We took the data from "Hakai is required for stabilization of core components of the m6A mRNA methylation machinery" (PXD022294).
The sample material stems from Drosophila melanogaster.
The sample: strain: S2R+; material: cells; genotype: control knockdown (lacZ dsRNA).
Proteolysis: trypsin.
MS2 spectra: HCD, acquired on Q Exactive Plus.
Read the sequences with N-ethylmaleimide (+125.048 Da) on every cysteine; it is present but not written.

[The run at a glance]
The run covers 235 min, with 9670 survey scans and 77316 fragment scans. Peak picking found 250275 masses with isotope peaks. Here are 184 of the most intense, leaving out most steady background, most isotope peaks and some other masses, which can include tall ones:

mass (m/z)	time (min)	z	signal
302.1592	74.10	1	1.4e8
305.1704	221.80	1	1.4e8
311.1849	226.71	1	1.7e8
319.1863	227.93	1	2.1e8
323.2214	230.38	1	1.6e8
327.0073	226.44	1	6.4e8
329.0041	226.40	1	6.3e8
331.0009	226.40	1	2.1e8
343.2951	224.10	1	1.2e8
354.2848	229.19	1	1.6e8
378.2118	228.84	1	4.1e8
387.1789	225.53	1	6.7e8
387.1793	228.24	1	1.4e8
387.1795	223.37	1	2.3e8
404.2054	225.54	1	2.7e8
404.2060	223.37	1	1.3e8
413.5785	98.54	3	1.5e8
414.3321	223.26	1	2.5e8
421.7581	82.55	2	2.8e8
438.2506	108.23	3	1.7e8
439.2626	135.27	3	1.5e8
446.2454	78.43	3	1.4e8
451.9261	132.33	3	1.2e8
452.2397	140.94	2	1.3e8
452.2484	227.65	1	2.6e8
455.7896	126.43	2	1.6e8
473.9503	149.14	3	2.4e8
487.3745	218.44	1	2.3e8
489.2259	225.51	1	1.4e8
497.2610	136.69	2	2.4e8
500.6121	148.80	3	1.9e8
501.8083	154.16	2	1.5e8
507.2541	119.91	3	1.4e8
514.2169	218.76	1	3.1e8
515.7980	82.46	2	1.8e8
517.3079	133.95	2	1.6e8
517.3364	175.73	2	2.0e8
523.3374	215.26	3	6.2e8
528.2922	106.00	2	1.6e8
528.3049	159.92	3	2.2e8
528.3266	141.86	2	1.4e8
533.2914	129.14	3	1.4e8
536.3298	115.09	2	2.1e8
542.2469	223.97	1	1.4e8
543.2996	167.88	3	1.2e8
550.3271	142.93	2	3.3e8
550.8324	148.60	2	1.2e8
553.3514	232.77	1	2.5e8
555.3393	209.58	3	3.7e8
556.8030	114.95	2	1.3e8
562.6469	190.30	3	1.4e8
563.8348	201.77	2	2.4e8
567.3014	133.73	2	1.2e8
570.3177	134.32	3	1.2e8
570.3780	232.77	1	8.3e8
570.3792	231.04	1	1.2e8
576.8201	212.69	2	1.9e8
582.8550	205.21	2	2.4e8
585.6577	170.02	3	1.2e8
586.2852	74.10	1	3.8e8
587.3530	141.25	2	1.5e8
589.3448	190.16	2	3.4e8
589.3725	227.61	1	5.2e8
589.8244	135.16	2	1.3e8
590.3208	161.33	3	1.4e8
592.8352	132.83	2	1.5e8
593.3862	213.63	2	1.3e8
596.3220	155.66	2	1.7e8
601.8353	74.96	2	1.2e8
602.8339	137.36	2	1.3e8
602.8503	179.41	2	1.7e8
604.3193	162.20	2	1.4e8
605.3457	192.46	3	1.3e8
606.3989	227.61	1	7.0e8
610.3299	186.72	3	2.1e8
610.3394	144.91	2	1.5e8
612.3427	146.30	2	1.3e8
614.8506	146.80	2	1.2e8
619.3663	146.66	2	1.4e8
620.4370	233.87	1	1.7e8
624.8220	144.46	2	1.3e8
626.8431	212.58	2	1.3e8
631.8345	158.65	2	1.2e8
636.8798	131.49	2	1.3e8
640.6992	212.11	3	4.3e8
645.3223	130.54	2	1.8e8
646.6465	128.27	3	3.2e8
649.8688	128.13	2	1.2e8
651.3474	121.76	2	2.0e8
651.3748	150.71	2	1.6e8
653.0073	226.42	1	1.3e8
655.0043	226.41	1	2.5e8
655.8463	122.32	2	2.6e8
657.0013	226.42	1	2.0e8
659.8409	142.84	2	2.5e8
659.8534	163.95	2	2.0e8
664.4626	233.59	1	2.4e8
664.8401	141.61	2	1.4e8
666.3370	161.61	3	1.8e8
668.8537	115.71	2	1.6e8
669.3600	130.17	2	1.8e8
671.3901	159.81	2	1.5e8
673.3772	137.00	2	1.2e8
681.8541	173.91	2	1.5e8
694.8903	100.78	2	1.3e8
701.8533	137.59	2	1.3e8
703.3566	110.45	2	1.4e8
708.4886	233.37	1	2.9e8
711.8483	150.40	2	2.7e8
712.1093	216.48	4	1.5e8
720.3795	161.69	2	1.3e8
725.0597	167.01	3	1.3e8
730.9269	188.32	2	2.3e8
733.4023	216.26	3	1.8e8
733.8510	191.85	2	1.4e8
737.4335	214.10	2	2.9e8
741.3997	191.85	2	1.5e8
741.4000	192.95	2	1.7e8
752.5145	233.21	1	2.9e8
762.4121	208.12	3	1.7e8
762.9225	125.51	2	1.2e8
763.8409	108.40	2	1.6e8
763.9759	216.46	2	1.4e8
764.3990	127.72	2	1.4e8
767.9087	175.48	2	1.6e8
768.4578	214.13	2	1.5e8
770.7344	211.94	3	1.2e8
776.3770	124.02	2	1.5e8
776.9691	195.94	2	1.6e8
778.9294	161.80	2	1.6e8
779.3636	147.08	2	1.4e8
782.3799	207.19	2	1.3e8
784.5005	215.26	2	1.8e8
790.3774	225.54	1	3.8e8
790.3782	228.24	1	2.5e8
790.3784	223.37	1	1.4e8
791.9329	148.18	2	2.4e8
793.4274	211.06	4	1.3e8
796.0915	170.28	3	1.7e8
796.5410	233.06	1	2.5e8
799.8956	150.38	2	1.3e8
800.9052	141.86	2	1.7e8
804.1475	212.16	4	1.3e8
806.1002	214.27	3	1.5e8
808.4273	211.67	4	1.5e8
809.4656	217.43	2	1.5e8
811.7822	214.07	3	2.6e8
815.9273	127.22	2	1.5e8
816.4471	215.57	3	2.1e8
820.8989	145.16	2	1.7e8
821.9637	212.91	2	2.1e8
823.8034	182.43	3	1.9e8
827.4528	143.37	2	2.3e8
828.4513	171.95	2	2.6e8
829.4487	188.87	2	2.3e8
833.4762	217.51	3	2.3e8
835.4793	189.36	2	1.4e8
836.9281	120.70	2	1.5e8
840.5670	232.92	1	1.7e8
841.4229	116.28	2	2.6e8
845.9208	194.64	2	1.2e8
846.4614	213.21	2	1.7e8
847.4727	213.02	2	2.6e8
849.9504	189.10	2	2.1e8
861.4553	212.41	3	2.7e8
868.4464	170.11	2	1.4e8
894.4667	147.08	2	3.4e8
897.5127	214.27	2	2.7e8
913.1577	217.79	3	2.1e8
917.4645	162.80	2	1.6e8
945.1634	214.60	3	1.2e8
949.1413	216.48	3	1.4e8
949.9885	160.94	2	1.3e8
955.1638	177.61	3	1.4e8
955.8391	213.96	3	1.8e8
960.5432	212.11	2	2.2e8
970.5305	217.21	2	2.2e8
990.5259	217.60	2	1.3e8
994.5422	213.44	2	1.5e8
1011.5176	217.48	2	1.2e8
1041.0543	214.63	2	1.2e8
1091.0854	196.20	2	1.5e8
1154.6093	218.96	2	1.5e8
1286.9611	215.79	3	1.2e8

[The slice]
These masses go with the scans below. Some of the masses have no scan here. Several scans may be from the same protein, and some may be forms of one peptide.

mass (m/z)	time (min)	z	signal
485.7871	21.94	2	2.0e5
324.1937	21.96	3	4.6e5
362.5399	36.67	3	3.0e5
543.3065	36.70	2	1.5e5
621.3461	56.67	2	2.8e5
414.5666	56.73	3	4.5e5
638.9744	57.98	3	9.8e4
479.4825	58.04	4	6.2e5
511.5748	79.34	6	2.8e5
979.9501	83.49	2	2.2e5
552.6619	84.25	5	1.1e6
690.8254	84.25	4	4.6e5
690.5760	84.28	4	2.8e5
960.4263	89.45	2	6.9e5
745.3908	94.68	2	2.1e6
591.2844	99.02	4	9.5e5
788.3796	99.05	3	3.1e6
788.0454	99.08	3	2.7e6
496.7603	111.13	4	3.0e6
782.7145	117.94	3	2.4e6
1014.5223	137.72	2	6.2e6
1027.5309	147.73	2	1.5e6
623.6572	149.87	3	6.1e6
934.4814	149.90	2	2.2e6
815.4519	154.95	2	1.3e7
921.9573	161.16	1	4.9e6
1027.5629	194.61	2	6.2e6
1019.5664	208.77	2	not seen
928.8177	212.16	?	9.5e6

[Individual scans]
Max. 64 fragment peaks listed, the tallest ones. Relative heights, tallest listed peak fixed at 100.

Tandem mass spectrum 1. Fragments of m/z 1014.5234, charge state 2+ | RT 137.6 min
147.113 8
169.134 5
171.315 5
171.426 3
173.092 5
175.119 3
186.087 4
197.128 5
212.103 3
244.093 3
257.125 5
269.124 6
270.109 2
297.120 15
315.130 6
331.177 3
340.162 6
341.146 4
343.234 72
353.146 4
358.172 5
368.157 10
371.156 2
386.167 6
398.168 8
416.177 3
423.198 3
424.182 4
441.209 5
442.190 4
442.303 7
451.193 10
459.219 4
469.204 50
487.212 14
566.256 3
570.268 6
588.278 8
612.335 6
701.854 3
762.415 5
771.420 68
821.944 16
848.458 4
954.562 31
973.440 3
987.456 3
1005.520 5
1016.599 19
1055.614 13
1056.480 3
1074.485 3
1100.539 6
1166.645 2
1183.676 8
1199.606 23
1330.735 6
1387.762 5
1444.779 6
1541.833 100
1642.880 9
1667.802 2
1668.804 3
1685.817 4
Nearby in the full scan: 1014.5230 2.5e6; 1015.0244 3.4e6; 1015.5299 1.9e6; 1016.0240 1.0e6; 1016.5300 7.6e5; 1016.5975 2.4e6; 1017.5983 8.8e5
Likeliest peptide: EGGAATPGGFQTPSSGALVPVK
Probability correct: 99%
Labelled peaks: 147.11 = y_1, 343.23 = y_3, 442.30 = y_4, 954.56 = y_10, 1055.61 = y_11, 1183.68 = y_12, 1330.74 = y_13, 1387.76 = y_14, 1444.78 = y_15, 1541.83 = y_16, 771.42 = y_16(2+), 1642.88 = y_17, 821.94 = y_17(2+), 244.09 = b_3, 315.13 = b_4, 386.17 = b_5, 487.21 = b_6, 973.44 = b_11, 1074.49 = b_12, 1685.82 = b_19, 1166.65 = y_12-17, 762.42 = y_16-18(2+), 848.46 = y_18-18(2+), 297.12 = b_4-18, 368.16 = b_5-18, 469.20 = b_6-18, 566.26 = b_7-18, 1056.48 = b_12-18, 1667.80 = b_19-18, 358.17 = a_5, 459.22 = a_6, 1005.52 = prec-18(2+), 169.13 = int. VP-28, 173.09 = int. AT, 186.09 = int. GGA, 197.13 = int. VP, 212.10 = int. PGG, 257.13 = int. GGAA, 588.28 = int. PGGFQT, 1668.80 = b_19-18 iso1

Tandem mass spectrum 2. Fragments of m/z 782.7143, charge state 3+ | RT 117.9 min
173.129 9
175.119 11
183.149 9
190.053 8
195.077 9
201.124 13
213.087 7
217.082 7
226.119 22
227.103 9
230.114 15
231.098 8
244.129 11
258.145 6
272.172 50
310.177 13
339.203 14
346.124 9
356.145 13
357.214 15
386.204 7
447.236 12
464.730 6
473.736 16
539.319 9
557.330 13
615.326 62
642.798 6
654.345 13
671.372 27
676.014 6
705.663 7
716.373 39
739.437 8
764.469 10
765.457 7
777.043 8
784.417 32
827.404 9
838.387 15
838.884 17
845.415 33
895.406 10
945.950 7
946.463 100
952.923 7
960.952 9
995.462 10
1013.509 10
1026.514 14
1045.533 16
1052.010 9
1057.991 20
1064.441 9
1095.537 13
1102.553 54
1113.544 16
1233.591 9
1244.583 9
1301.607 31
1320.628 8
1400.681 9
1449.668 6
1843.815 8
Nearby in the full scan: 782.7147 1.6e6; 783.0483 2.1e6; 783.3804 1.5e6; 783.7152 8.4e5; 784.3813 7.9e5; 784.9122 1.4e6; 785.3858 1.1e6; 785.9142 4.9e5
Likeliest peptide: DKLSINPEESMGVTETPAHYK
Probability correct: 99%
Labelled peaks: 310.18 = y_2, 447.24 = y_3, 615.33 = y_5, 716.37 = y_6, 845.42 = y_7, 946.46 = y_8, 473.74 = y_8(2+), 1045.53 = y_9, 1102.55 = y_10, 1233.59 = y_11, 1320.63 = y_12, 1449.67 = y_13, 838.39 = y_15(2+), 895.41 = y_16(2+), 995.46 = y_18(2+), 1052.01 = y_19(2+), 244.13 = b_2, 357.21 = b_3, 557.33 = b_5, 671.37 = b_6, 1026.51 = b_9, 1113.54 = b_10, 1244.58 = b_11, 1301.61 = b_12, 1400.68 = b_13, 827.40 = y_7-18, 464.73 = y_8-18(2+), 226.12 = b_2-18, 227.10 = b_2-17, 339.20 = b_3-18, 539.32 = b_5-18, 654.35 = b_6-17, 1095.54 = b_10-18, 642.80 = b_12-17(2+), 777.04 = prec-17(3+), 173.13 = int. LS-28, 201.12 = int. LS, 213.09 = int. TE-18, 217.08 = int. ES, 231.10 = int. TE, 258.15 = int. GVT, 346.12 = int. EES, 356.15 = int. PEE, 838.88 = y_15(2+) iso1

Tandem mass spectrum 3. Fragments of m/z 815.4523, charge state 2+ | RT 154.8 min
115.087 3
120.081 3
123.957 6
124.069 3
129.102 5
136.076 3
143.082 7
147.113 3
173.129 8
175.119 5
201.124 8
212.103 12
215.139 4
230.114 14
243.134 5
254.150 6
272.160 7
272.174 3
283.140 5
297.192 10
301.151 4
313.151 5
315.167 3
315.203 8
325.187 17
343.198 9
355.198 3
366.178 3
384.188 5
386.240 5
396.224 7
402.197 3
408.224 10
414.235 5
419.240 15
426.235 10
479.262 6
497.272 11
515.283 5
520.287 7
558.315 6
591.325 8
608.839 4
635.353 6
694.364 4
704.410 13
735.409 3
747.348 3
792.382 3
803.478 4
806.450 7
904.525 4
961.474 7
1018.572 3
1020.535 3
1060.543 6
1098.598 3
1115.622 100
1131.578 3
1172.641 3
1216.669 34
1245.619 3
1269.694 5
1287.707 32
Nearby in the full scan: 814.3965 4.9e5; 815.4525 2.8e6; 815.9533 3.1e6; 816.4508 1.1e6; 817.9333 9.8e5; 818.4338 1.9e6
Likeliest peptide: AASIATPNTVIATPFR
Probability correct: 99%
Labelled peaks: 175.12 = y_1, 419.24 = y_3, 520.29 = y_4, 591.33 = y_5, 704.41 = y_6, 803.48 = y_7, 904.53 = y_8, 1018.57 = y_9, 1115.62 = y_10, 558.32 = y_10(2+), 1216.67 = y_11, 608.84 = y_11(2+), 1287.71 = y_12, 143.08 = b_2, 230.11 = b_3, 343.20 = b_4, 414.24 = b_5, 515.28 = b_6, 1098.60 = y_10-17, 1269.69 = y_12-18, 635.35 = y_12-18(2+), 735.41 = y_14-18(2+), 212.10 = b_3-18, 325.19 = b_4-18, 396.22 = b_5-18, 497.27 = b_6-18, 115.09 = a_2, 315.20 = a_4, 386.24 = a_5, 806.45 = prec-18(2+), 173.13 = int. SI-28, 201.12 = int. SI, 254.15 = int. ASI-18, 272.16 = int. ASI, 313.15 = int. TPN, 315.17 = int. NTV, 384.19 = int. ATPN, 120.08 = imm. F

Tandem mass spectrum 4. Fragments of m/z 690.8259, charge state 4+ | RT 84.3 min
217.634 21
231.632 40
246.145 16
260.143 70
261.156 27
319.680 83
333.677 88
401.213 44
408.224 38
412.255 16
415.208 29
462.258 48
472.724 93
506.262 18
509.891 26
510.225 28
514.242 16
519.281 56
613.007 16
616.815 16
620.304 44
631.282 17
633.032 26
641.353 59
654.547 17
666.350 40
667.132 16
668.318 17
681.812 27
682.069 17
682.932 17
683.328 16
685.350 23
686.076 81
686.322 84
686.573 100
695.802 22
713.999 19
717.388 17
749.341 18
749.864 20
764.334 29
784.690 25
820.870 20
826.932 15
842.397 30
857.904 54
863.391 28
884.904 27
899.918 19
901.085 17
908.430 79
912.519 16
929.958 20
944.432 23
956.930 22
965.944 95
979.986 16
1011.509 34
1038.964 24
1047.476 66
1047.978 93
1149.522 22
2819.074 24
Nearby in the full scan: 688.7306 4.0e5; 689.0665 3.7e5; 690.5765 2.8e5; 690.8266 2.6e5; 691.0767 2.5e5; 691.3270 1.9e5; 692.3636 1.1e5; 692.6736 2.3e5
Likeliest peptide: RPAHGFYDTSEEHLQKNEPDFNK selected as M+1
Probability correct: 99%
Labelled peaks: 261.16 = y_2, 408.22 = y_3, 620.30 = y_5, 749.34 = y_6, 863.39 = y_7, 616.82 = y_10(2+), 685.35 = y_11(2+), 749.86 = y_12(2+), 857.90 = y_14(2+), 908.43 = y_15(2+), 965.94 = y_16(2+), 1047.48 = y_17(2+), 1149.52 = y_19(2+), 462.26 = b_4, 231.63 = b_4(2+), 519.28 = b_5, 260.14 = b_5(2+), 666.35 = b_6, 333.68 = b_6(2+), 415.21 = b_7(2+), 944.43 = b_8, 472.72 = b_8(2+), 631.28 = b_11(2+), 695.80 = b_12(2+), 764.33 = b_13(2+), 509.89 = b_13(3+), 820.87 = b_14(2+), 884.90 = b_15(2+), 714.00 = b_18(3+), 784.69 = b_20(3+), 899.92 = y_15-17(2+), 956.93 = y_16-18(2+), 1038.96 = y_17-17(2+), 514.24 = b_9-18(2+), 686.08 = prec-18(4+), 686.32 = prec-17(4+), 510.23 = b_13(3+) iso1, 686.57 = prec-17(4+) iso1, 1047.98 = y_17(2+) iso1

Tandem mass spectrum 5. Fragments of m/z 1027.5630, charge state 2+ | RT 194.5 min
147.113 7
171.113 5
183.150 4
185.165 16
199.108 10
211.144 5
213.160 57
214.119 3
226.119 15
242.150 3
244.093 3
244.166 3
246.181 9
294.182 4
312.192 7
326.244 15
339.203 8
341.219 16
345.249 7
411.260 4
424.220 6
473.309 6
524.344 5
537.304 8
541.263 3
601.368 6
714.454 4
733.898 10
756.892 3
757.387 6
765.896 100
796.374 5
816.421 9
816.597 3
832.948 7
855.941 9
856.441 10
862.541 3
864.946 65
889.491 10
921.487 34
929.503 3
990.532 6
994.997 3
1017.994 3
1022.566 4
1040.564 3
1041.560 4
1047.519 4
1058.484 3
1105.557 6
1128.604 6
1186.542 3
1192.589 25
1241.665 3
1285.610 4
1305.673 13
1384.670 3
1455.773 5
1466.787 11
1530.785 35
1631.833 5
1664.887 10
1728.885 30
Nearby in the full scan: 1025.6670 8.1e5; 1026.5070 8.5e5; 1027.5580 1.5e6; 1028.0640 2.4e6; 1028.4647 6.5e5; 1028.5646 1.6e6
Likeliest peptide: LVLPTPQISDM(ox)ELQQVVK
Probability correct: 99%
Labelled peaks: 147.11 = y_1, 246.18 = y_2, 345.25 = y_3, 473.31 = y_4, 601.37 = y_5, 714.45 = y_6, 990.53 = y_8, 1105.56 = y_9, 1192.59 = y_10, 1305.67 = y_11, 1530.79 = y_13, 765.90 = y_13(2+), 1631.83 = y_14, 816.42 = y_14(2+), 1728.89 = y_15, 864.95 = y_15(2+), 921.49 = y_16(2+), 213.16 = b_2, 326.24 = b_3, 524.34 = b_5, 862.54 = b_8, 1041.56 = y_9-64, 1466.79 = y_13-64, 733.90 = y_13-64(2+), 756.89 = y_13-18(2+), 757.39 = y_13-17(2+), 1664.89 = y_15-64, 832.95 = y_15-64(2+), 855.94 = y_15-18(2+), 856.44 = y_15-17(2+), 889.49 = y_16-64(2+), 185.17 = a_2, 171.11 = int. PT-28, 183.15 = int. LP-28, 199.11 = int. PT, 211.14 = int. LP, 226.12 = int. PQ, 242.15 = int. QI, 294.18 = int. LPT-18, 312.19 = int. LPT, 339.20 = int. PQI, 411.26 = int. VLPT, 424.22 = int. PTPQ, 537.30 = int. PTPQI, 541.26 = int. PQISD

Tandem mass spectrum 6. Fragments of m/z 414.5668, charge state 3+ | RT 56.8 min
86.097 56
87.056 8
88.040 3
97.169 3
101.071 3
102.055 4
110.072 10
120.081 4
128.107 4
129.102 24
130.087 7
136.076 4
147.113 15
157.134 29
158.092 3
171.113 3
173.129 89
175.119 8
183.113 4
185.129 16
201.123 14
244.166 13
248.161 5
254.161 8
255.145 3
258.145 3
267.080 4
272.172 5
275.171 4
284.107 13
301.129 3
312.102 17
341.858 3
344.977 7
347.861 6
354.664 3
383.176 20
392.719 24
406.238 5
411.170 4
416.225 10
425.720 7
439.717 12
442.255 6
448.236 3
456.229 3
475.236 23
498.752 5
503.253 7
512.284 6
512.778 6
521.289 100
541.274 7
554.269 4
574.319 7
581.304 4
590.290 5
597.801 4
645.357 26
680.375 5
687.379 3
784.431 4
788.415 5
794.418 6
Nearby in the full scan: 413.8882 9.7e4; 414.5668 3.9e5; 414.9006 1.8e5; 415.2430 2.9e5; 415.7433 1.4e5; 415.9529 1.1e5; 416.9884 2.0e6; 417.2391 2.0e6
Likeliest peptide: SLPRPTEVNTK
Probability correct: 90%
Labelled peaks: 147.11 = y_1, 248.16 = y_2, 788.42 = y_7, 521.29 = y_9(2+), 347.86 = y_9(3+), 201.12 = b_2, 129.10 = y_1-18, 130.09 = y_1-17, 512.28 = y_9-18(2+), 512.78 = y_9-17(2+), 183.11 = b_2-18, 173.13 = a_2, 254.16 = int. PR, 581.30 = int. PRPTE, 680.38 = int. PRPTEV, 86.10 = imm. L/I, 87.06 = imm. N, 102.06 = imm. E

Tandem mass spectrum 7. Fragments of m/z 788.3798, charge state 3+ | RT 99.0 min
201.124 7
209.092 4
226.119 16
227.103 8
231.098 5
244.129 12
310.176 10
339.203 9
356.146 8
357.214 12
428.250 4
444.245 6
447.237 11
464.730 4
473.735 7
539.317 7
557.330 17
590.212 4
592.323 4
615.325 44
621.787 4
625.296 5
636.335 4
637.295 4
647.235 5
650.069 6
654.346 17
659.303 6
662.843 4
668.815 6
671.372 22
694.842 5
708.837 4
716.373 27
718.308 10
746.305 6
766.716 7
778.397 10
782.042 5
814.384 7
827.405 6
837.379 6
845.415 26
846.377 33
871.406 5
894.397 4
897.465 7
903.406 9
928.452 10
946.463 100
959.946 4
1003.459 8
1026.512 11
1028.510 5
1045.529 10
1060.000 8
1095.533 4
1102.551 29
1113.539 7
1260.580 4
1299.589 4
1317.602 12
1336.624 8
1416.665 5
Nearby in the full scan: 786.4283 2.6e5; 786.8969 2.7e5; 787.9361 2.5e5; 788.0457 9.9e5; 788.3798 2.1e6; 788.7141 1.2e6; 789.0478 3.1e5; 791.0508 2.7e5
Likeliest peptide: DKLSINPEESM(ox)GVTETPAHYK selected as M+1
Probability correct: 99%
Labelled peaks: 310.18 = y_2, 447.24 = y_3, 615.33 = y_5, 716.37 = y_6, 845.42 = y_7, 946.46 = y_8, 473.74 = y_8(2+), 1045.53 = y_9, 1102.55 = y_10, 625.30 = y_11(2+), 1336.62 = y_12, 668.82 = y_12(2+), 846.38 = y_15(2+), 903.41 = y_16(2+), 959.95 = y_17(2+), 1003.46 = y_18(2+), 1060.00 = y_19(2+), 244.13 = b_2, 357.21 = b_3, 444.25 = b_4, 557.33 = b_5, 671.37 = b_6, 897.47 = b_8, 1026.51 = b_9, 1113.54 = b_10, 1260.58 = b_11, 1317.60 = b_12, 659.30 = b_12(2+), 1416.67 = b_13, 708.84 = b_13(2+), 827.41 = y_7-18, 928.45 = y_8-18, 464.73 = y_8-18(2+), 1028.51 = y_9-17, 814.38 = y_15-64(2+), 837.38 = y_15-18(2+), 871.41 = y_16-64(2+), 894.40 = y_16-18(2+), 226.12 = b_2-18, 227.10 = b_2-17, 339.20 = b_3-18, 539.32 = b_5-18, 654.35 = b_6-17, 1095.53 = b_10-18, 621.79 = b_11-18(2+), 1299.59 = b_12-18, 766.72 = prec-64(3+), 782.04 = prec-18(3+), 201.12 = int. LS, 231.10 = int. TE, 356.15 = int. PEE, 428.25 = int. LSIN, 590.21 = int. PEESM(ox), 647.24 = int. PEESM(ox)G

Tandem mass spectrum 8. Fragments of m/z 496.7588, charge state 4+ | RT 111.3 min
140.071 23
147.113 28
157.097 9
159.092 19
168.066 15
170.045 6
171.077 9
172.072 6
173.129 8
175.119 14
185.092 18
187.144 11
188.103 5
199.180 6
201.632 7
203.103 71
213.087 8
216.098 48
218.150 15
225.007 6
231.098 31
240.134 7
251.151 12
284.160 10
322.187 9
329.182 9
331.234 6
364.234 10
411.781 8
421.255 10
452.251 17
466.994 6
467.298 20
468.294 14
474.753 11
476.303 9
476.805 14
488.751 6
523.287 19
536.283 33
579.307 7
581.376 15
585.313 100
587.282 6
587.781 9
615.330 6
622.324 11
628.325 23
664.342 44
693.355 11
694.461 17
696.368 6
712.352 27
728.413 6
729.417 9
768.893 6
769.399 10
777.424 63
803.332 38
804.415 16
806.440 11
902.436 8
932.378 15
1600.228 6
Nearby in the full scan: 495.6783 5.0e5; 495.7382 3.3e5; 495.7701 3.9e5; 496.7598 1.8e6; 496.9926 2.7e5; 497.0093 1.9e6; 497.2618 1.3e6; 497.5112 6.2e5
Likeliest peptide: TEWSREEDEKLLHLAK
Probability correct: 99%
Labelled peaks: 147.11 = y_1, 218.15 = y_2, 331.23 = y_3, 468.29 = y_4, 581.38 = y_5, 694.46 = y_6, 411.78 = y_7(2+), 476.30 = y_8(2+), 523.29 = y_13(3+), 585.31 = y_14(3+), 628.33 = y_15(3+), 231.10 = b_2, 467.30 = y_8-18(2+), 213.09 = b_2-18, 203.10 = a_2, 364.23 = int. LLH, 159.09 = imm. W
Looks chimeric with: TNIQDVFR/2 at m/z 496.76, with 175.12 = y_1, 216.10 = b_2, 322.19 = y_2, 329.18 = b_3, 421.26 = y_3, 536.28 = y_4, 664.34 = y_5, 777.42 = y_6

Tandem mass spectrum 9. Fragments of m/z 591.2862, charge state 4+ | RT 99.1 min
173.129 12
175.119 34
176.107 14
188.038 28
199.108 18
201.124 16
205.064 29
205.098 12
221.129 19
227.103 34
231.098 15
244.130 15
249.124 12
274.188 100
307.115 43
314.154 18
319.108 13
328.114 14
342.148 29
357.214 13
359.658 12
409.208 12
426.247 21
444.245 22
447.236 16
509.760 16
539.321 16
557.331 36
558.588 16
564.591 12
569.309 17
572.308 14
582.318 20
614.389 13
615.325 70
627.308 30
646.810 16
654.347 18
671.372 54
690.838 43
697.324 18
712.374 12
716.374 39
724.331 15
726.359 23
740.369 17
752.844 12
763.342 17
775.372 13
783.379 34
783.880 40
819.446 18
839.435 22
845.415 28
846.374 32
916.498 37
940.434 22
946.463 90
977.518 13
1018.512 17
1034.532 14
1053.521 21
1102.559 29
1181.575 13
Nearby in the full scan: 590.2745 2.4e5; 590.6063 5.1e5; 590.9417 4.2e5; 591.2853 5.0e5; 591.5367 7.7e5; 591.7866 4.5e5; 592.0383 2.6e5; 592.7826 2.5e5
Compared with scan 2, this peptide measures about 15.99 Da heavier. Recurring here: scan 2's b_5, b_6, y_3, y_5, y_6, y_7, y_8 and y_10.
Likeliest peptide: DKLSINPEESM(ox)GVTETPAHYK
Probability correct: 99%
Labelled peaks: 447.24 = y_3, 615.33 = y_5, 716.37 = y_6, 845.42 = y_7, 946.46 = y_8, 1102.56 = y_10, 564.59 = y_15(3+), 244.13 = b_2, 357.21 = b_3, 444.25 = b_4, 557.33 = b_5, 671.37 = b_6, 724.33 = y_13-18(2+), 227.10 = b_2-17, 539.32 = b_5-18, 654.35 = b_6-17

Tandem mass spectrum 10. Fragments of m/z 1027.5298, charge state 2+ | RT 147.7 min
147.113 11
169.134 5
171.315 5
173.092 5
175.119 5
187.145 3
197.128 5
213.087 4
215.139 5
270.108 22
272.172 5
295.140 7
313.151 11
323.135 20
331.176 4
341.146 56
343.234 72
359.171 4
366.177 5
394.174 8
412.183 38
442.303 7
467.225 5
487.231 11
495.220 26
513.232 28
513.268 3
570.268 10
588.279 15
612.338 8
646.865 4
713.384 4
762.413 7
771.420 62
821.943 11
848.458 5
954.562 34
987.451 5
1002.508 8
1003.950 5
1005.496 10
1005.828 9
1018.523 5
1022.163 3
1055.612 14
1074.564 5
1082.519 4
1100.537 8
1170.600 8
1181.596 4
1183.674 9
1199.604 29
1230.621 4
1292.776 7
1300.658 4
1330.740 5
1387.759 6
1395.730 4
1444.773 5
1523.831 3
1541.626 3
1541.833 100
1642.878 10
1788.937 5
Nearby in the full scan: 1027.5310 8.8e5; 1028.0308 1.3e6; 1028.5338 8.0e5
Against scan 1, the neutral mass is about 26.01 Da heavier. Recurring here: that scan's y_12, y_13, y_14, y_15, y_16, y_16(2+), y_17 and y_17(2+). Shifted by that mass: scan 1's b_3 to 270.11, b_4 to 341.15, b_5 to 412.18, b_6 to 513.23.
Likeliest peptide: (+26)-EGGAATPGGFQTPSSGALVPVK
Probability correct: 90%
Labelled peaks: 147.11 = y_1, 343.23 = y_3, 442.30 = y_4, 954.56 = y_10, 1055.61 = y_11, 1183.67 = y_12, 1330.74 = y_13, 1387.76 = y_14, 1444.77 = y_15, 1541.83 = y_16, 771.42 = y_16(2+), 1642.88 = y_17, 821.94 = y_17(2+), 213.09 = b_2, 270.11 = b_3, 341.15 = b_4, 412.18 = b_5, 513.23 = b_6, 1523.83 = y_16-18, 762.41 = y_16-18(2+), 848.46 = y_18-18(2+), 323.14 = b_4-18, 394.17 = b_5-18, 495.22 = b_6-18, 313.15 = a_4, 1018.52 = prec-18(2+), 169.13 = int. VP-28, 173.09 = int. AT, 197.13 = int. VP, 359.17 = int. PGGF, 487.23 = int. PGGFQ, 513.27 = int. PSSGAL, 588.28 = int. PGGFQT

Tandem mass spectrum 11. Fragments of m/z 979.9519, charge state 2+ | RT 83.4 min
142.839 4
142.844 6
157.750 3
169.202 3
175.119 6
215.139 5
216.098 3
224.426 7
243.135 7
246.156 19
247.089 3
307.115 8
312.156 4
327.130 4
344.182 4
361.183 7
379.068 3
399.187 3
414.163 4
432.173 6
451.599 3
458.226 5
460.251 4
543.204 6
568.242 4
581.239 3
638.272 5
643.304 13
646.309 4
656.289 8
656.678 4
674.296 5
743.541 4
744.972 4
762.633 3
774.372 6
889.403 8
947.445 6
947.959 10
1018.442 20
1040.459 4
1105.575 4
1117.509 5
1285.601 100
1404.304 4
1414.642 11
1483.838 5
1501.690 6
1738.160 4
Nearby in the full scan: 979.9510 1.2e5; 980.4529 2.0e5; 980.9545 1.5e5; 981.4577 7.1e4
Likeliest peptide: IETNSEPAVEDQADVDAR
Probability correct: 99%
Labelled peaks: 175.12 = y_1, 246.16 = y_2, 361.18 = y_3, 460.25 = y_4, 646.31 = y_6, 774.37 = y_7, 889.40 = y_8, 1018.44 = y_9, 1117.51 = y_10, 1285.60 = y_12, 643.30 = y_12(2+), 1414.64 = y_13, 1501.69 = y_14, 243.14 = b_2, 344.18 = b_3, 458.23 = b_4, 674.30 = b_6, 656.29 = b_6-18, 215.14 = a_2, 216.10 = int. TN, 432.17 = int. ETNS

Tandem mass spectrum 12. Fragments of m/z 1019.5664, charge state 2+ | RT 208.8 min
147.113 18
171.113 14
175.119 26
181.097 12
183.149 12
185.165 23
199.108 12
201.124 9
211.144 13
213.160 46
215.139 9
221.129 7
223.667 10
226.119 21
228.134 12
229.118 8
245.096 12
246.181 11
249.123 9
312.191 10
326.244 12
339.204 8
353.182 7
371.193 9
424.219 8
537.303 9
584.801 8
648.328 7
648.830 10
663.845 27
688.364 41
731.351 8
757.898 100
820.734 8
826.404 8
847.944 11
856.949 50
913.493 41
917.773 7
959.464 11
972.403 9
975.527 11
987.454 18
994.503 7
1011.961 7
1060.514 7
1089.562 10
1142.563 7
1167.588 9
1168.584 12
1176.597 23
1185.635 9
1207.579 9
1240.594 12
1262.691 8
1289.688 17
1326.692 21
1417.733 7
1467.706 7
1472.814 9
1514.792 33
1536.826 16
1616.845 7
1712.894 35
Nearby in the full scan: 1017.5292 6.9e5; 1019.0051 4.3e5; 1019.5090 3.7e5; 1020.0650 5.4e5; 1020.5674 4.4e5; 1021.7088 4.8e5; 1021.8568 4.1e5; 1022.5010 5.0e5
Compared with scan 5, this peptide measures about 15.99 Da lighter. Shared peaks include that scan's b_2, b_3, y_1 and y_2. Moved by the same mass, divided by the ion's charge: that scan's y_9 to 1089.56, y_10 to 1176.60, y_11 to 1289.69, y_13 to 1514.79, y_13(2+) to 757.90.
Likeliest peptide: LVLPTPQISDMELQQVVK
Probability correct: 99%
Labelled peaks: 147.11 = y_1, 246.18 = y_2, 1089.56 = y_9, 1176.60 = y_10, 1289.69 = y_11, 1417.73 = y_12, 1514.79 = y_13, 757.90 = y_13(2+), 1712.89 = y_15, 856.95 = y_15(2+), 913.49 = y_16(2+), 213.16 = b_2, 326.24 = b_3, 847.94 = y_15-18(2+), 185.17 = a_2, 171.11 = int. PT-28, 181.10 = int. PT-18, 183.15 = int. LP-28, 199.11 = int. PT, 201.12 = int. IS, 211.14 = int. LP, 226.12 = int. PQ, 228.13 = int. QV, 312.19 = int. LPT, 339.20 = int. PQI, 353.18 = int. ELQ-18, 371.19 = int. ELQ, 424.22 = int. PTPQ, 537.30 = int. PTPQI

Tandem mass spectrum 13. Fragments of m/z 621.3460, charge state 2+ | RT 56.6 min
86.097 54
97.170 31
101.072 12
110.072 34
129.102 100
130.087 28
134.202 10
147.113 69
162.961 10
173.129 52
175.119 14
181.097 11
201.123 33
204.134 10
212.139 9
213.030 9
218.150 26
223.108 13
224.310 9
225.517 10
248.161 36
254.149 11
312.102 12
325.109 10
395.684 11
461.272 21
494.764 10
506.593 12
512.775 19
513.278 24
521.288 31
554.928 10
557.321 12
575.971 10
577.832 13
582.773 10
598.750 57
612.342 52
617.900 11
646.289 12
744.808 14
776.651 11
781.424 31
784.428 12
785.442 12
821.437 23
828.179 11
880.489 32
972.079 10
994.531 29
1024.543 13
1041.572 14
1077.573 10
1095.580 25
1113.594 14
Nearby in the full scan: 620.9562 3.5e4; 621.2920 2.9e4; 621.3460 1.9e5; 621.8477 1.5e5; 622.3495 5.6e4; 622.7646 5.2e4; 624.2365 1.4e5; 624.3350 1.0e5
The same neutral mass as scan 6, at another charge and at about the same time. The peaks in common include that scan's b_2, y_1, y_2 and y_9(2+).
Likeliest peptide: SLPRPTEVNTK
Probability correct: 99%
Labelled peaks: 147.11 = y_1, 248.16 = y_2, 461.27 = y_4, 1041.57 = y_9, 521.29 = y_9(2+), 577.83 = y_10(2+), 201.12 = b_2, 781.42 = b_7, 880.49 = b_8, 994.53 = b_9, 1095.58 = b_10, 129.10 = y_1-18, 130.09 = y_1-17, 1024.54 = y_9-17, 512.78 = y_9-17(2+), 1077.57 = b_10-18, 173.13 = a_2, 612.34 = prec-18(2+), 86.10 = imm. L/I, 513.28 = y_9-17(2+) iso1

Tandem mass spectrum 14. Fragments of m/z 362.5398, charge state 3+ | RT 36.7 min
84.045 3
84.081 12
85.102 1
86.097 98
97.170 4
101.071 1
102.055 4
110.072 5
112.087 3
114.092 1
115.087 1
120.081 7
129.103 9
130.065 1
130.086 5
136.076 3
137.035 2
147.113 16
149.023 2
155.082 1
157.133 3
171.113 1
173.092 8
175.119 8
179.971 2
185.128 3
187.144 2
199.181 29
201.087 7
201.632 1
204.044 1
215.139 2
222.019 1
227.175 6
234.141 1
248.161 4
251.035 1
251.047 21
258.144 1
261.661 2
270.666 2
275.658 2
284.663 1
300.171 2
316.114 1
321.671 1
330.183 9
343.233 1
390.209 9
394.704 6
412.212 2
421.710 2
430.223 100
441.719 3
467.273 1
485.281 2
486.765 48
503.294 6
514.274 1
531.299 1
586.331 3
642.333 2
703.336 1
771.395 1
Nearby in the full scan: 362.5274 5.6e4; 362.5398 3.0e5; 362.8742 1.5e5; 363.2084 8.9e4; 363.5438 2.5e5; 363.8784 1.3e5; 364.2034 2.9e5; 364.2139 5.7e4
Likeliest peptide: LLAEQEARR
Probability correct: 98%
Labelled peaks: 175.12 = y_1, 201.63 = y_3(2+), 531.30 = y_4, 330.18 = y_5(2+), 394.70 = y_6(2+), 430.22 = y_7(2+), 486.77 = y_8(2+), 227.18 = b_2, 514.27 = y_4-17, 642.33 = y_5-17, 321.67 = y_5-17(2+), 421.71 = y_7-17(2+), 199.18 = a_2, 157.13 = int. LA-28, 173.09 = int. AE-28, 185.13 = int. LA, 201.09 = int. AE, 84.05 = imm. E-18, 86.10 = imm. L/I, 101.07 = imm. Q, 102.06 = imm. E, 112.09 = imm. R-17

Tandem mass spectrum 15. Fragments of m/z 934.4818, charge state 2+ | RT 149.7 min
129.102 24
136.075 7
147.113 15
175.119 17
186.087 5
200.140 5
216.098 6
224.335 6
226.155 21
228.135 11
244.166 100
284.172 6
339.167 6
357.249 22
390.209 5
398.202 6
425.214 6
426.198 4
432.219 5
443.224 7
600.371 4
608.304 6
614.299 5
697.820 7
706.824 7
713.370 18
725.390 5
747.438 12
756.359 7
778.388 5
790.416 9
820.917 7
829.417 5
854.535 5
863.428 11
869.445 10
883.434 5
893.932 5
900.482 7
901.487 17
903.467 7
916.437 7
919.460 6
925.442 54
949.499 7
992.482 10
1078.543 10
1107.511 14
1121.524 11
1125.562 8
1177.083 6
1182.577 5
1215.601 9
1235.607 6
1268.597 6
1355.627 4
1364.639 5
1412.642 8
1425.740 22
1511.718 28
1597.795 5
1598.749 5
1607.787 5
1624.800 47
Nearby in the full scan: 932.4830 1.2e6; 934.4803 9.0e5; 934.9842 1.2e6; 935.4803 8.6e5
Likeliest peptide: GGLNTPLHESDFSGVLPK
Probability correct: 99%
Labelled peaks: 147.11 = y_1, 244.17 = y_2, 357.25 = y_3, 600.37 = y_6, 747.44 = y_7, 949.50 = y_9, 1078.54 = y_10, 1215.60 = y_11, 608.30 = y_11(2+), 1425.74 = y_13, 713.37 = y_13(2+), 820.92 = y_15(2+), 228.14 = b_3, 443.22 = b_5, 790.42 = b_8, 919.46 = b_9, 1121.52 = b_11, 1268.60 = b_12, 1355.63 = b_13, 1412.64 = b_14, 706.82 = b_14(2+), 1511.72 = b_15, 756.36 = b_15(2+), 1624.80 = b_16, 129.10 = y_1-18, 226.16 = y_2-18, 425.21 = b_5-18, 426.20 = b_5-17, 697.82 = b_14-18(2+), 200.14 = a_3, 216.10 = int. NT

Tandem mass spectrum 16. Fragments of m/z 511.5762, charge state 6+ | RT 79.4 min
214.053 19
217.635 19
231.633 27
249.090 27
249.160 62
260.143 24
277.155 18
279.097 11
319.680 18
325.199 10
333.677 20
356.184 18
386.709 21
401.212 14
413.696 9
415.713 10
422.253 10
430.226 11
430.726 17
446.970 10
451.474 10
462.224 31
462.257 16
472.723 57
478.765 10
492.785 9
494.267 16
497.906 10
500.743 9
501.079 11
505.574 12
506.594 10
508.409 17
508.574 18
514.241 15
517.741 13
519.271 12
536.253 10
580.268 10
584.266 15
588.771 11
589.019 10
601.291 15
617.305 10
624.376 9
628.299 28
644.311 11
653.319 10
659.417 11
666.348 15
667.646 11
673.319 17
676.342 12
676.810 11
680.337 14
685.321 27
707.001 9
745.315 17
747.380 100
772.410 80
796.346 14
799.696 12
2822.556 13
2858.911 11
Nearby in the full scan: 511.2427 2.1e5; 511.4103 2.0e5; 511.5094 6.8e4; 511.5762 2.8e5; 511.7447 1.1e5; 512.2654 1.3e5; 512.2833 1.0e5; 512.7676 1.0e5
Likeliest peptide: RPAHGFYDTSEEHLQKNEPDFNKM(ox)R selected as M+2
Probability correct: 80%
Other candidates: RPAHGFYDTSEEHLQKN(deam)EPDFNKM(ox)R selected as M+1 [5%]
The extra dalton could be deamidation or an isotope peak.
Labelled peaks, assuming the first: 356.18 = y_5(2+), 413.70 = y_6(2+), 462.22 = y_7(2+), 601.29 = y_14(3+), 644.31 = y_15(3+), 673.32 = y_16(3+), 707.00 = y_17(3+), 799.70 = y_19(3+), 325.20 = b_3, 462.26 = b_4, 231.63 = b_4(2+), 260.14 = b_5(2+), 666.35 = b_6, 333.68 = b_6(2+), 472.72 = b_8(2+), 430.23 = y_7-64(2+), 517.74 = y_8-18(2+), 514.24 = b_9-18(2+), 508.41 = prec-17(6+), 430.73 = y_7-64(2+) iso1, 508.57 = prec-17(6+) iso1

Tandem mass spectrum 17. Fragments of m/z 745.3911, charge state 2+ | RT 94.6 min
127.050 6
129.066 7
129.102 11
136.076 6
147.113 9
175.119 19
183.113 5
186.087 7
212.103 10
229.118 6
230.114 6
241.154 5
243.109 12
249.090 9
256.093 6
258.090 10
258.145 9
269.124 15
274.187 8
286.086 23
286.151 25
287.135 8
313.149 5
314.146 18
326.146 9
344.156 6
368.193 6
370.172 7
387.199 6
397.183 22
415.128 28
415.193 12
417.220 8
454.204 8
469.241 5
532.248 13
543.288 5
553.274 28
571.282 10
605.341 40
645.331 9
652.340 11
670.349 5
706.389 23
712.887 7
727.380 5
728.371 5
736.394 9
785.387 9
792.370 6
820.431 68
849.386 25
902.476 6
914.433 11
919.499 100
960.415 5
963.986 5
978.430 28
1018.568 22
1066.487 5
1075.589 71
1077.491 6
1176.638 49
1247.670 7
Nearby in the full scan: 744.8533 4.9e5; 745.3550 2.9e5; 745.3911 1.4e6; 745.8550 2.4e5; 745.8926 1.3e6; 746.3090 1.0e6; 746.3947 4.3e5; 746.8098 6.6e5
Likeliest peptide: GAGGATGVVNTPAYVR
Probability correct: 99%
Labelled peaks: 175.12 = y_1, 274.19 = y_2, 605.34 = y_5, 706.39 = y_6, 820.43 = y_7, 919.50 = y_8, 1018.57 = y_9, 1075.59 = y_10, 1176.64 = y_11, 1247.67 = y_12, 129.07 = b_2, 186.09 = b_3, 243.11 = b_4, 314.15 = b_5, 415.19 = b_6, 571.28 = b_8, 670.35 = b_9, 902.48 = y_8-17, 397.18 = b_6-18, 454.20 = b_7-18, 553.27 = b_8-18, 652.34 = b_9-18, 286.15 = a_5, 387.20 = a_6, 543.29 = a_8, 212.10 = int. GAT-18, 230.11 = int. GAT, 258.15 = int. TGV, 287.14 = int. GGAT, 313.15 = int. NTP, 136.08 = imm. Y
Looks chimeric with: GCEVEGM(ox)LDANGR/2 at m/z 746.31, with 286.09 = b_2, 415.13 = b_3, 417.22 = y_4, 532.25 = y_5, 645.33 = y_6, 792.37 = y_7, 849.39 = y_8, 978.43 = y_9

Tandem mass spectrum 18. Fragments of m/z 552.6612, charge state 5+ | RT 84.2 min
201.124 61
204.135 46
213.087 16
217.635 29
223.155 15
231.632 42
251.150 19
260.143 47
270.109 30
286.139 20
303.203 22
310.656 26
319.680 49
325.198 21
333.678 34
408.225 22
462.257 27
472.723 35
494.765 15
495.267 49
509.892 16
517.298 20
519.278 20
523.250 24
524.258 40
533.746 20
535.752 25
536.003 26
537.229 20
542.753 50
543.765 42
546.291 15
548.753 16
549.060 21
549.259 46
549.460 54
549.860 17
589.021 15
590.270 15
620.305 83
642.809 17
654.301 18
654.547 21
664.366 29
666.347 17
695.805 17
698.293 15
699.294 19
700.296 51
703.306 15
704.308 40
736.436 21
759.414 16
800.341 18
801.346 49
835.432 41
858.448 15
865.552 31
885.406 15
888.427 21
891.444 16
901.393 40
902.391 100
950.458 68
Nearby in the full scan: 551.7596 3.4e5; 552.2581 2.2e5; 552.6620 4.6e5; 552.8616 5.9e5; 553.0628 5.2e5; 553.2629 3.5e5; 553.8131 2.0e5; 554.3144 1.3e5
Likeliest peptide: RPAHGFYDTSEEHLQKNEPDFNK
Probability correct: 99%
Labelled peaks: 408.23 = y_3, 523.25 = y_4, 620.31 = y_5, 310.66 = y_5(2+), 325.20 = b_3, 462.26 = b_4, 231.63 = b_4(2+), 519.28 = b_5, 260.14 = b_5(2+), 666.35 = b_6, 333.68 = b_6(2+), 472.72 = b_8(2+), 695.81 = b_12(2+), 509.89 = b_13(3+), 590.27 = b_15(3+), 549.06 = prec-18(5+), 549.26 = prec-17(5+), 549.46 = prec-17(5+) iso1

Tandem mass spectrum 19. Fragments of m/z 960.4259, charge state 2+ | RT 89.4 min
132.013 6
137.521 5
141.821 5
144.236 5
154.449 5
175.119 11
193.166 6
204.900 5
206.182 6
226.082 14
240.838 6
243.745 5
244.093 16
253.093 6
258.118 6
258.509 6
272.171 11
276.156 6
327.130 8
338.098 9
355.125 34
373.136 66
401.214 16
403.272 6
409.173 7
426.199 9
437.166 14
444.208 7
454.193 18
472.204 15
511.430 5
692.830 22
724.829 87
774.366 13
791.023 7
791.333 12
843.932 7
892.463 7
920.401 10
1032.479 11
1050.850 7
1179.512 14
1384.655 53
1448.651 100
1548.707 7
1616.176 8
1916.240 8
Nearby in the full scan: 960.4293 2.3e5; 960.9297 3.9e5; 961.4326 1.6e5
Likeliest peptide: ENEVPTAM(ox)LQNM(ox)EPER
Probability correct: 99%
Labelled peaks: 175.12 = y_1, 401.21 = y_3, 791.33 = y_6, 1032.48 = y_8, 1179.51 = y_9, 1448.65 = y_12, 724.83 = y_12(2+), 774.37 = y_13(2+), 244.09 = b_2, 373.14 = b_3, 472.20 = b_4, 1384.66 = y_12-64, 692.83 = y_12-64(2+), 226.08 = b_2-18, 355.13 = b_3-18, 454.19 = b_4-18, 444.21 = a_4

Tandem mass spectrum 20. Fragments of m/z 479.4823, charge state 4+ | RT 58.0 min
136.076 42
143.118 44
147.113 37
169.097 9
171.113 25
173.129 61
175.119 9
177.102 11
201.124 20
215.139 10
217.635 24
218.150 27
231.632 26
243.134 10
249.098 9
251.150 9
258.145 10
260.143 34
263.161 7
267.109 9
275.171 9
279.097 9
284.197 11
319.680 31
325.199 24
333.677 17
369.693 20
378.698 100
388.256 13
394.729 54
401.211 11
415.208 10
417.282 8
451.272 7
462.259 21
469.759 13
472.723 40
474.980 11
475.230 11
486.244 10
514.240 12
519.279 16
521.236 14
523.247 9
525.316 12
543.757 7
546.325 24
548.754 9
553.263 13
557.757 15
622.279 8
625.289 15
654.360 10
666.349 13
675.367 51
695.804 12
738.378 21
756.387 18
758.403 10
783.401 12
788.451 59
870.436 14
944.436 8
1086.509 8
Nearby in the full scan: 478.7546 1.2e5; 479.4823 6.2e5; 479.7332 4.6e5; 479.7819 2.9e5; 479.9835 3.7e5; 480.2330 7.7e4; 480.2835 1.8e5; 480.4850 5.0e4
Compared with scan 18, the neutral mass is about 844.37 Da lighter. Recurring here: scan 18's b_4, b_4(2+), b_5, b_5(2+), b_6, b_6(2+), b_8(2+) and b_12(2+).
Likeliest peptide: RPAHGFYDTSEEHLQK
Probability correct: 99%
Labelled peaks: 147.11 = y_1, 275.17 = y_2, 388.26 = y_3, 525.32 = y_4, 263.16 = y_4(2+), 654.36 = y_5, 783.40 = y_6, 870.44 = y_7, 486.24 = y_8(2+), 1086.51 = y_9, 543.76 = y_9(2+), 625.29 = y_10(2+), 325.20 = b_3, 462.26 = b_4, 231.63 = b_4(2+), 519.28 = b_5, 260.14 = b_5(2+), 666.35 = b_6, 333.68 = b_6(2+), 415.21 = b_7(2+), 944.44 = b_8, 472.72 = b_8(2+), 523.25 = b_9(2+), 695.80 = b_12(2+), 258.15 = y_2-17, 514.24 = b_9-18(2+), 557.76 = b_10-18(2+), 622.28 = b_11-18(2+), 474.98 = prec-18(4+), 475.23 = prec-17(4+), 136.08 = imm. Y
Looks chimeric with: GLLEEAAKK/2 at m/z 479.78, with 171.11 = b_2, 284.20 = b_3, 417.28 = y_4, 546.33 = y_5, 675.37 = y_6, 788.45 = y_7

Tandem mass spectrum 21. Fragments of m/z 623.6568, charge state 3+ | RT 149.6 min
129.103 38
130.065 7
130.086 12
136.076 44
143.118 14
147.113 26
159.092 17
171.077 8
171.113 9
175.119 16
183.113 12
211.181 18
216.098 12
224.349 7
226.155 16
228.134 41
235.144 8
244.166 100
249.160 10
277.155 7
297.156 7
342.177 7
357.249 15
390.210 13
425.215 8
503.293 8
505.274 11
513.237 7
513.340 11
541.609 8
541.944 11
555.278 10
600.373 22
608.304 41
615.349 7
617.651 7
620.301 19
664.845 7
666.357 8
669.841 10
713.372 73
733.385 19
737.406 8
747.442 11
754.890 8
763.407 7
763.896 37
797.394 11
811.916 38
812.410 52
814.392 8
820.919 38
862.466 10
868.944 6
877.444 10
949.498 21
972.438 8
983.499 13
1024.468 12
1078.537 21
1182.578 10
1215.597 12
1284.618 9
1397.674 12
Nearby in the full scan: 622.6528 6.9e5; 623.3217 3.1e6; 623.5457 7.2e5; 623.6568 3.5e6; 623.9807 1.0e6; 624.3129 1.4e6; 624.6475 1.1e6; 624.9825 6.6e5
Likeliest peptide: GGLNTPLHESDFSGVLPK selected as M+1
Probability correct: 99%
Labelled peaks: 147.11 = y_1, 244.17 = y_2, 357.25 = y_3, 513.34 = y_5, 600.37 = y_6, 747.44 = y_7, 862.47 = y_8, 949.50 = y_9, 1078.54 = y_10, 1215.60 = y_11, 608.30 = y_11(2+), 664.85 = y_12(2+), 713.37 = y_13(2+), 763.90 = y_14(2+), 820.92 = y_15(2+), 228.13 = b_3, 342.18 = b_4, 129.10 = y_1-18, 130.09 = y_1-17, 226.16 = y_2-18, 754.89 = y_14-18(2+), 811.92 = y_15-18(2+), 812.41 = y_15-17(2+), 868.94 = y_16-17(2+), 425.22 = b_5-18, 617.65 = prec-17(3+), 143.12 = int. GL-28, 171.11 = int. GL, 216.10 = int. NT

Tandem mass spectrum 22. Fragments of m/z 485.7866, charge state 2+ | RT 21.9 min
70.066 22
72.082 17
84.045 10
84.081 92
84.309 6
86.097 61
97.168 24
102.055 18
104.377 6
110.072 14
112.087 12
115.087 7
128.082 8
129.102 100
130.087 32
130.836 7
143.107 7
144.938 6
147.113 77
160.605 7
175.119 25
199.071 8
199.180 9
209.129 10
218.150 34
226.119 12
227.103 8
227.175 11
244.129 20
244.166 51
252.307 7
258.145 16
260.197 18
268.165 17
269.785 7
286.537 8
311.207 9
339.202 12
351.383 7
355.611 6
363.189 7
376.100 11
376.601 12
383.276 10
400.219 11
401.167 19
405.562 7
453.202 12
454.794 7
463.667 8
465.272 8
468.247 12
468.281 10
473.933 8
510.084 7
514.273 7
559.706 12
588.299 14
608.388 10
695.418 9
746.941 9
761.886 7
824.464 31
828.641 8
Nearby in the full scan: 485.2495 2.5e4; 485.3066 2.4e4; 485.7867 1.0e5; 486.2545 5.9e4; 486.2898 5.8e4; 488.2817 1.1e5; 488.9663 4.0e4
Likeliest peptide: ILRPQSEK
Probability correct: 95%
Labelled peaks: 147.11 = y_1, 363.19 = y_3, 588.30 = y_5, 227.18 = b_2, 383.28 = b_3, 608.39 = b_5, 695.42 = b_6, 824.46 = b_7, 129.10 = y_1-18, 130.09 = y_1-17, 258.15 = y_2-18, 199.18 = a_2, 70.07 = imm. P, 84.05 = imm. E-18, 84.08 = imm. K-17, 86.10 = imm. L/I, 102.06 = imm. E, 112.09 = imm. R-17

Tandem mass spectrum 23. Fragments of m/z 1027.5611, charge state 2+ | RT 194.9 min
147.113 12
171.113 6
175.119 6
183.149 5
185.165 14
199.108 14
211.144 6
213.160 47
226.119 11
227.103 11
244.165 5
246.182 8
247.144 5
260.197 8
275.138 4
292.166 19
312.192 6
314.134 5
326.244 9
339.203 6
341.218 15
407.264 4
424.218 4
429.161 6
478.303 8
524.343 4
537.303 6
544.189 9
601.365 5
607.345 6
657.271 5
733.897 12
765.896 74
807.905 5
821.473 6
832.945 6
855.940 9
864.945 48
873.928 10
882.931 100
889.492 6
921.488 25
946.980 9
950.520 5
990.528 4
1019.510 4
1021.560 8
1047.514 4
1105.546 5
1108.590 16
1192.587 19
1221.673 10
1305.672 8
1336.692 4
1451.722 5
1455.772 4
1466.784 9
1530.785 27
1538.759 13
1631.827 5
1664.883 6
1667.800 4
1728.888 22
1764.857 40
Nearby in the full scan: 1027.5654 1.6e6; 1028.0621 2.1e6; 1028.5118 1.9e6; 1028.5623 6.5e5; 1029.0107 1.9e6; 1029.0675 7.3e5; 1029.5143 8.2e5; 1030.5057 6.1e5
The same precursor as scan 5 and at about the same time. The peaks in common include that scan's y_10, y_11, y_13, y_13(2+), y_14, y_15, y_15(2+) and y_16(2+).
Likeliest peptide: LVLPTPQISDM(ox)ELQQVVK
Probability correct: 99%
Labelled peaks: 147.11 = y_1, 246.18 = y_2, 601.37 = y_5, 990.53 = y_8, 1105.55 = y_9, 1192.59 = y_10, 1305.67 = y_11, 1530.79 = y_13, 765.90 = y_13(2+), 1631.83 = y_14, 1728.89 = y_15, 864.95 = y_15(2+), 921.49 = y_16(2+), 213.16 = b_2, 326.24 = b_3, 524.34 = b_5, 1466.78 = y_13-64, 733.90 = y_13-64(2+), 807.91 = y_14-17(2+), 1664.88 = y_15-64, 832.95 = y_15-64(2+), 855.94 = y_15-18(2+), 889.49 = y_16-64(2+), 185.17 = a_2, 171.11 = int. PT-28, 183.15 = int. LP-28, 199.11 = int. PT, 211.14 = int. LP, 226.12 = int. PQ, 312.19 = int. LPT, 339.20 = int. PQI, 424.22 = int. PTPQ, 537.30 = int. PTPQI
Looks chimeric with: YKPESDDLSAETIEAFLK/2 at m/z 1028.51, with 260.20 = y_2, 292.17 = b_2, 407.26 = y_3, 478.30 = y_4, 607.35 = y_5, 821.47 = y_7, 950.52 = y_8, 1021.56 = y_9, 1108.59 = y_10, 1221.67 = y_11, 1336.69 = y_12, 1451.72 = y_13, 1538.76 = y_14, 1667.80 = y_15, 1764.86 = y_16

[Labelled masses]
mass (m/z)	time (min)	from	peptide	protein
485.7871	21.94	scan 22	ILRPQSEK	Cdc5
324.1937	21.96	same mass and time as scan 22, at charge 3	ILRPQSEK	Cdc5
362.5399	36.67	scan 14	LLAEQEARR	Cdc5
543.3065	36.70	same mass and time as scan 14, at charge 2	LLAEQEARR	Cdc5
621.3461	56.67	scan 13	SLPRPTEVNTK	Cdc5
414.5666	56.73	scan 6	SLPRPTEVNTK	Cdc5
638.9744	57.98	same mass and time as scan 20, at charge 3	RPAHGFYDTSEEHLQK	Cdc5
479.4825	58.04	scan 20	RPAHGFYDTSEEHLQK	Cdc5
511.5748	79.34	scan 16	RPAHGFYDTSEEHLQKNEPDFNKM(ox)R selected as M+2 (uncertain)	Cdc5
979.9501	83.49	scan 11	IETNSEPAVEDQADVDAR	Cdc5
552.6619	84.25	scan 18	RPAHGFYDTSEEHLQKNEPDFNK	Cdc5
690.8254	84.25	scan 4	RPAHGFYDTSEEHLQKNEPDFNK selected as M+1	Cdc5
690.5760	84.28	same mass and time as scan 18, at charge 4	RPAHGFYDTSEEHLQKNEPDFNK	Cdc5
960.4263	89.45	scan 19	ENEVPTAM(ox)LQNM(ox)EPER	Cdc5
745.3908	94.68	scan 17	GAGGATGVVNTPAYVR	Cdc5
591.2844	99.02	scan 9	DKLSINPEESM(ox)GVTETPAHYK	Cdc5
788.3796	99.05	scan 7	DKLSINPEESM(ox)GVTETPAHYK selected as M+1	Cdc5
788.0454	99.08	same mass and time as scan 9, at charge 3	DKLSINPEESM(ox)GVTETPAHYK	Cdc5
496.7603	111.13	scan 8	TEWSREEDEKLLHLAK	Cdc5
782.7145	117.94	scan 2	DKLSINPEESMGVTETPAHYK	Cdc5
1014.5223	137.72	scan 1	EGGAATPGGFQTPSSGALVPVK	Cdc5
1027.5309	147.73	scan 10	(+26)-EGGAATPGGFQTPSSGALVPVK	Cdc5
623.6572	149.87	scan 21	GGLNTPLHESDFSGVLPK selected as M+1	Cdc5
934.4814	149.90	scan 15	GGLNTPLHESDFSGVLPK	Cdc5
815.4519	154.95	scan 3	AASIATPNTVIATPFR	Cdc5
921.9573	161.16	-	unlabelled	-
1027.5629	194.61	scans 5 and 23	LVLPTPQISDM(ox)ELQQVVK	Cdc5
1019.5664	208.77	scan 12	LVLPTPQISDMELQQVVK	Cdc5
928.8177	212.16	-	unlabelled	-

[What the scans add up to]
- Scans 1, 2, 3, 4, 5, 6, 7, 8, 9, 10, 11, 12, 13, 14, 15, 16, 17, 18, 19, 20, 21, 22 and 23: 15 peptides of Cell division cycle 5, isoform A (Cdc5, Q9W0R0). These scans cover residues 61-76, 218-242, 271-286, 291-308, 374-407, 411-469, 506-532 and 546-564 of its 814 residues.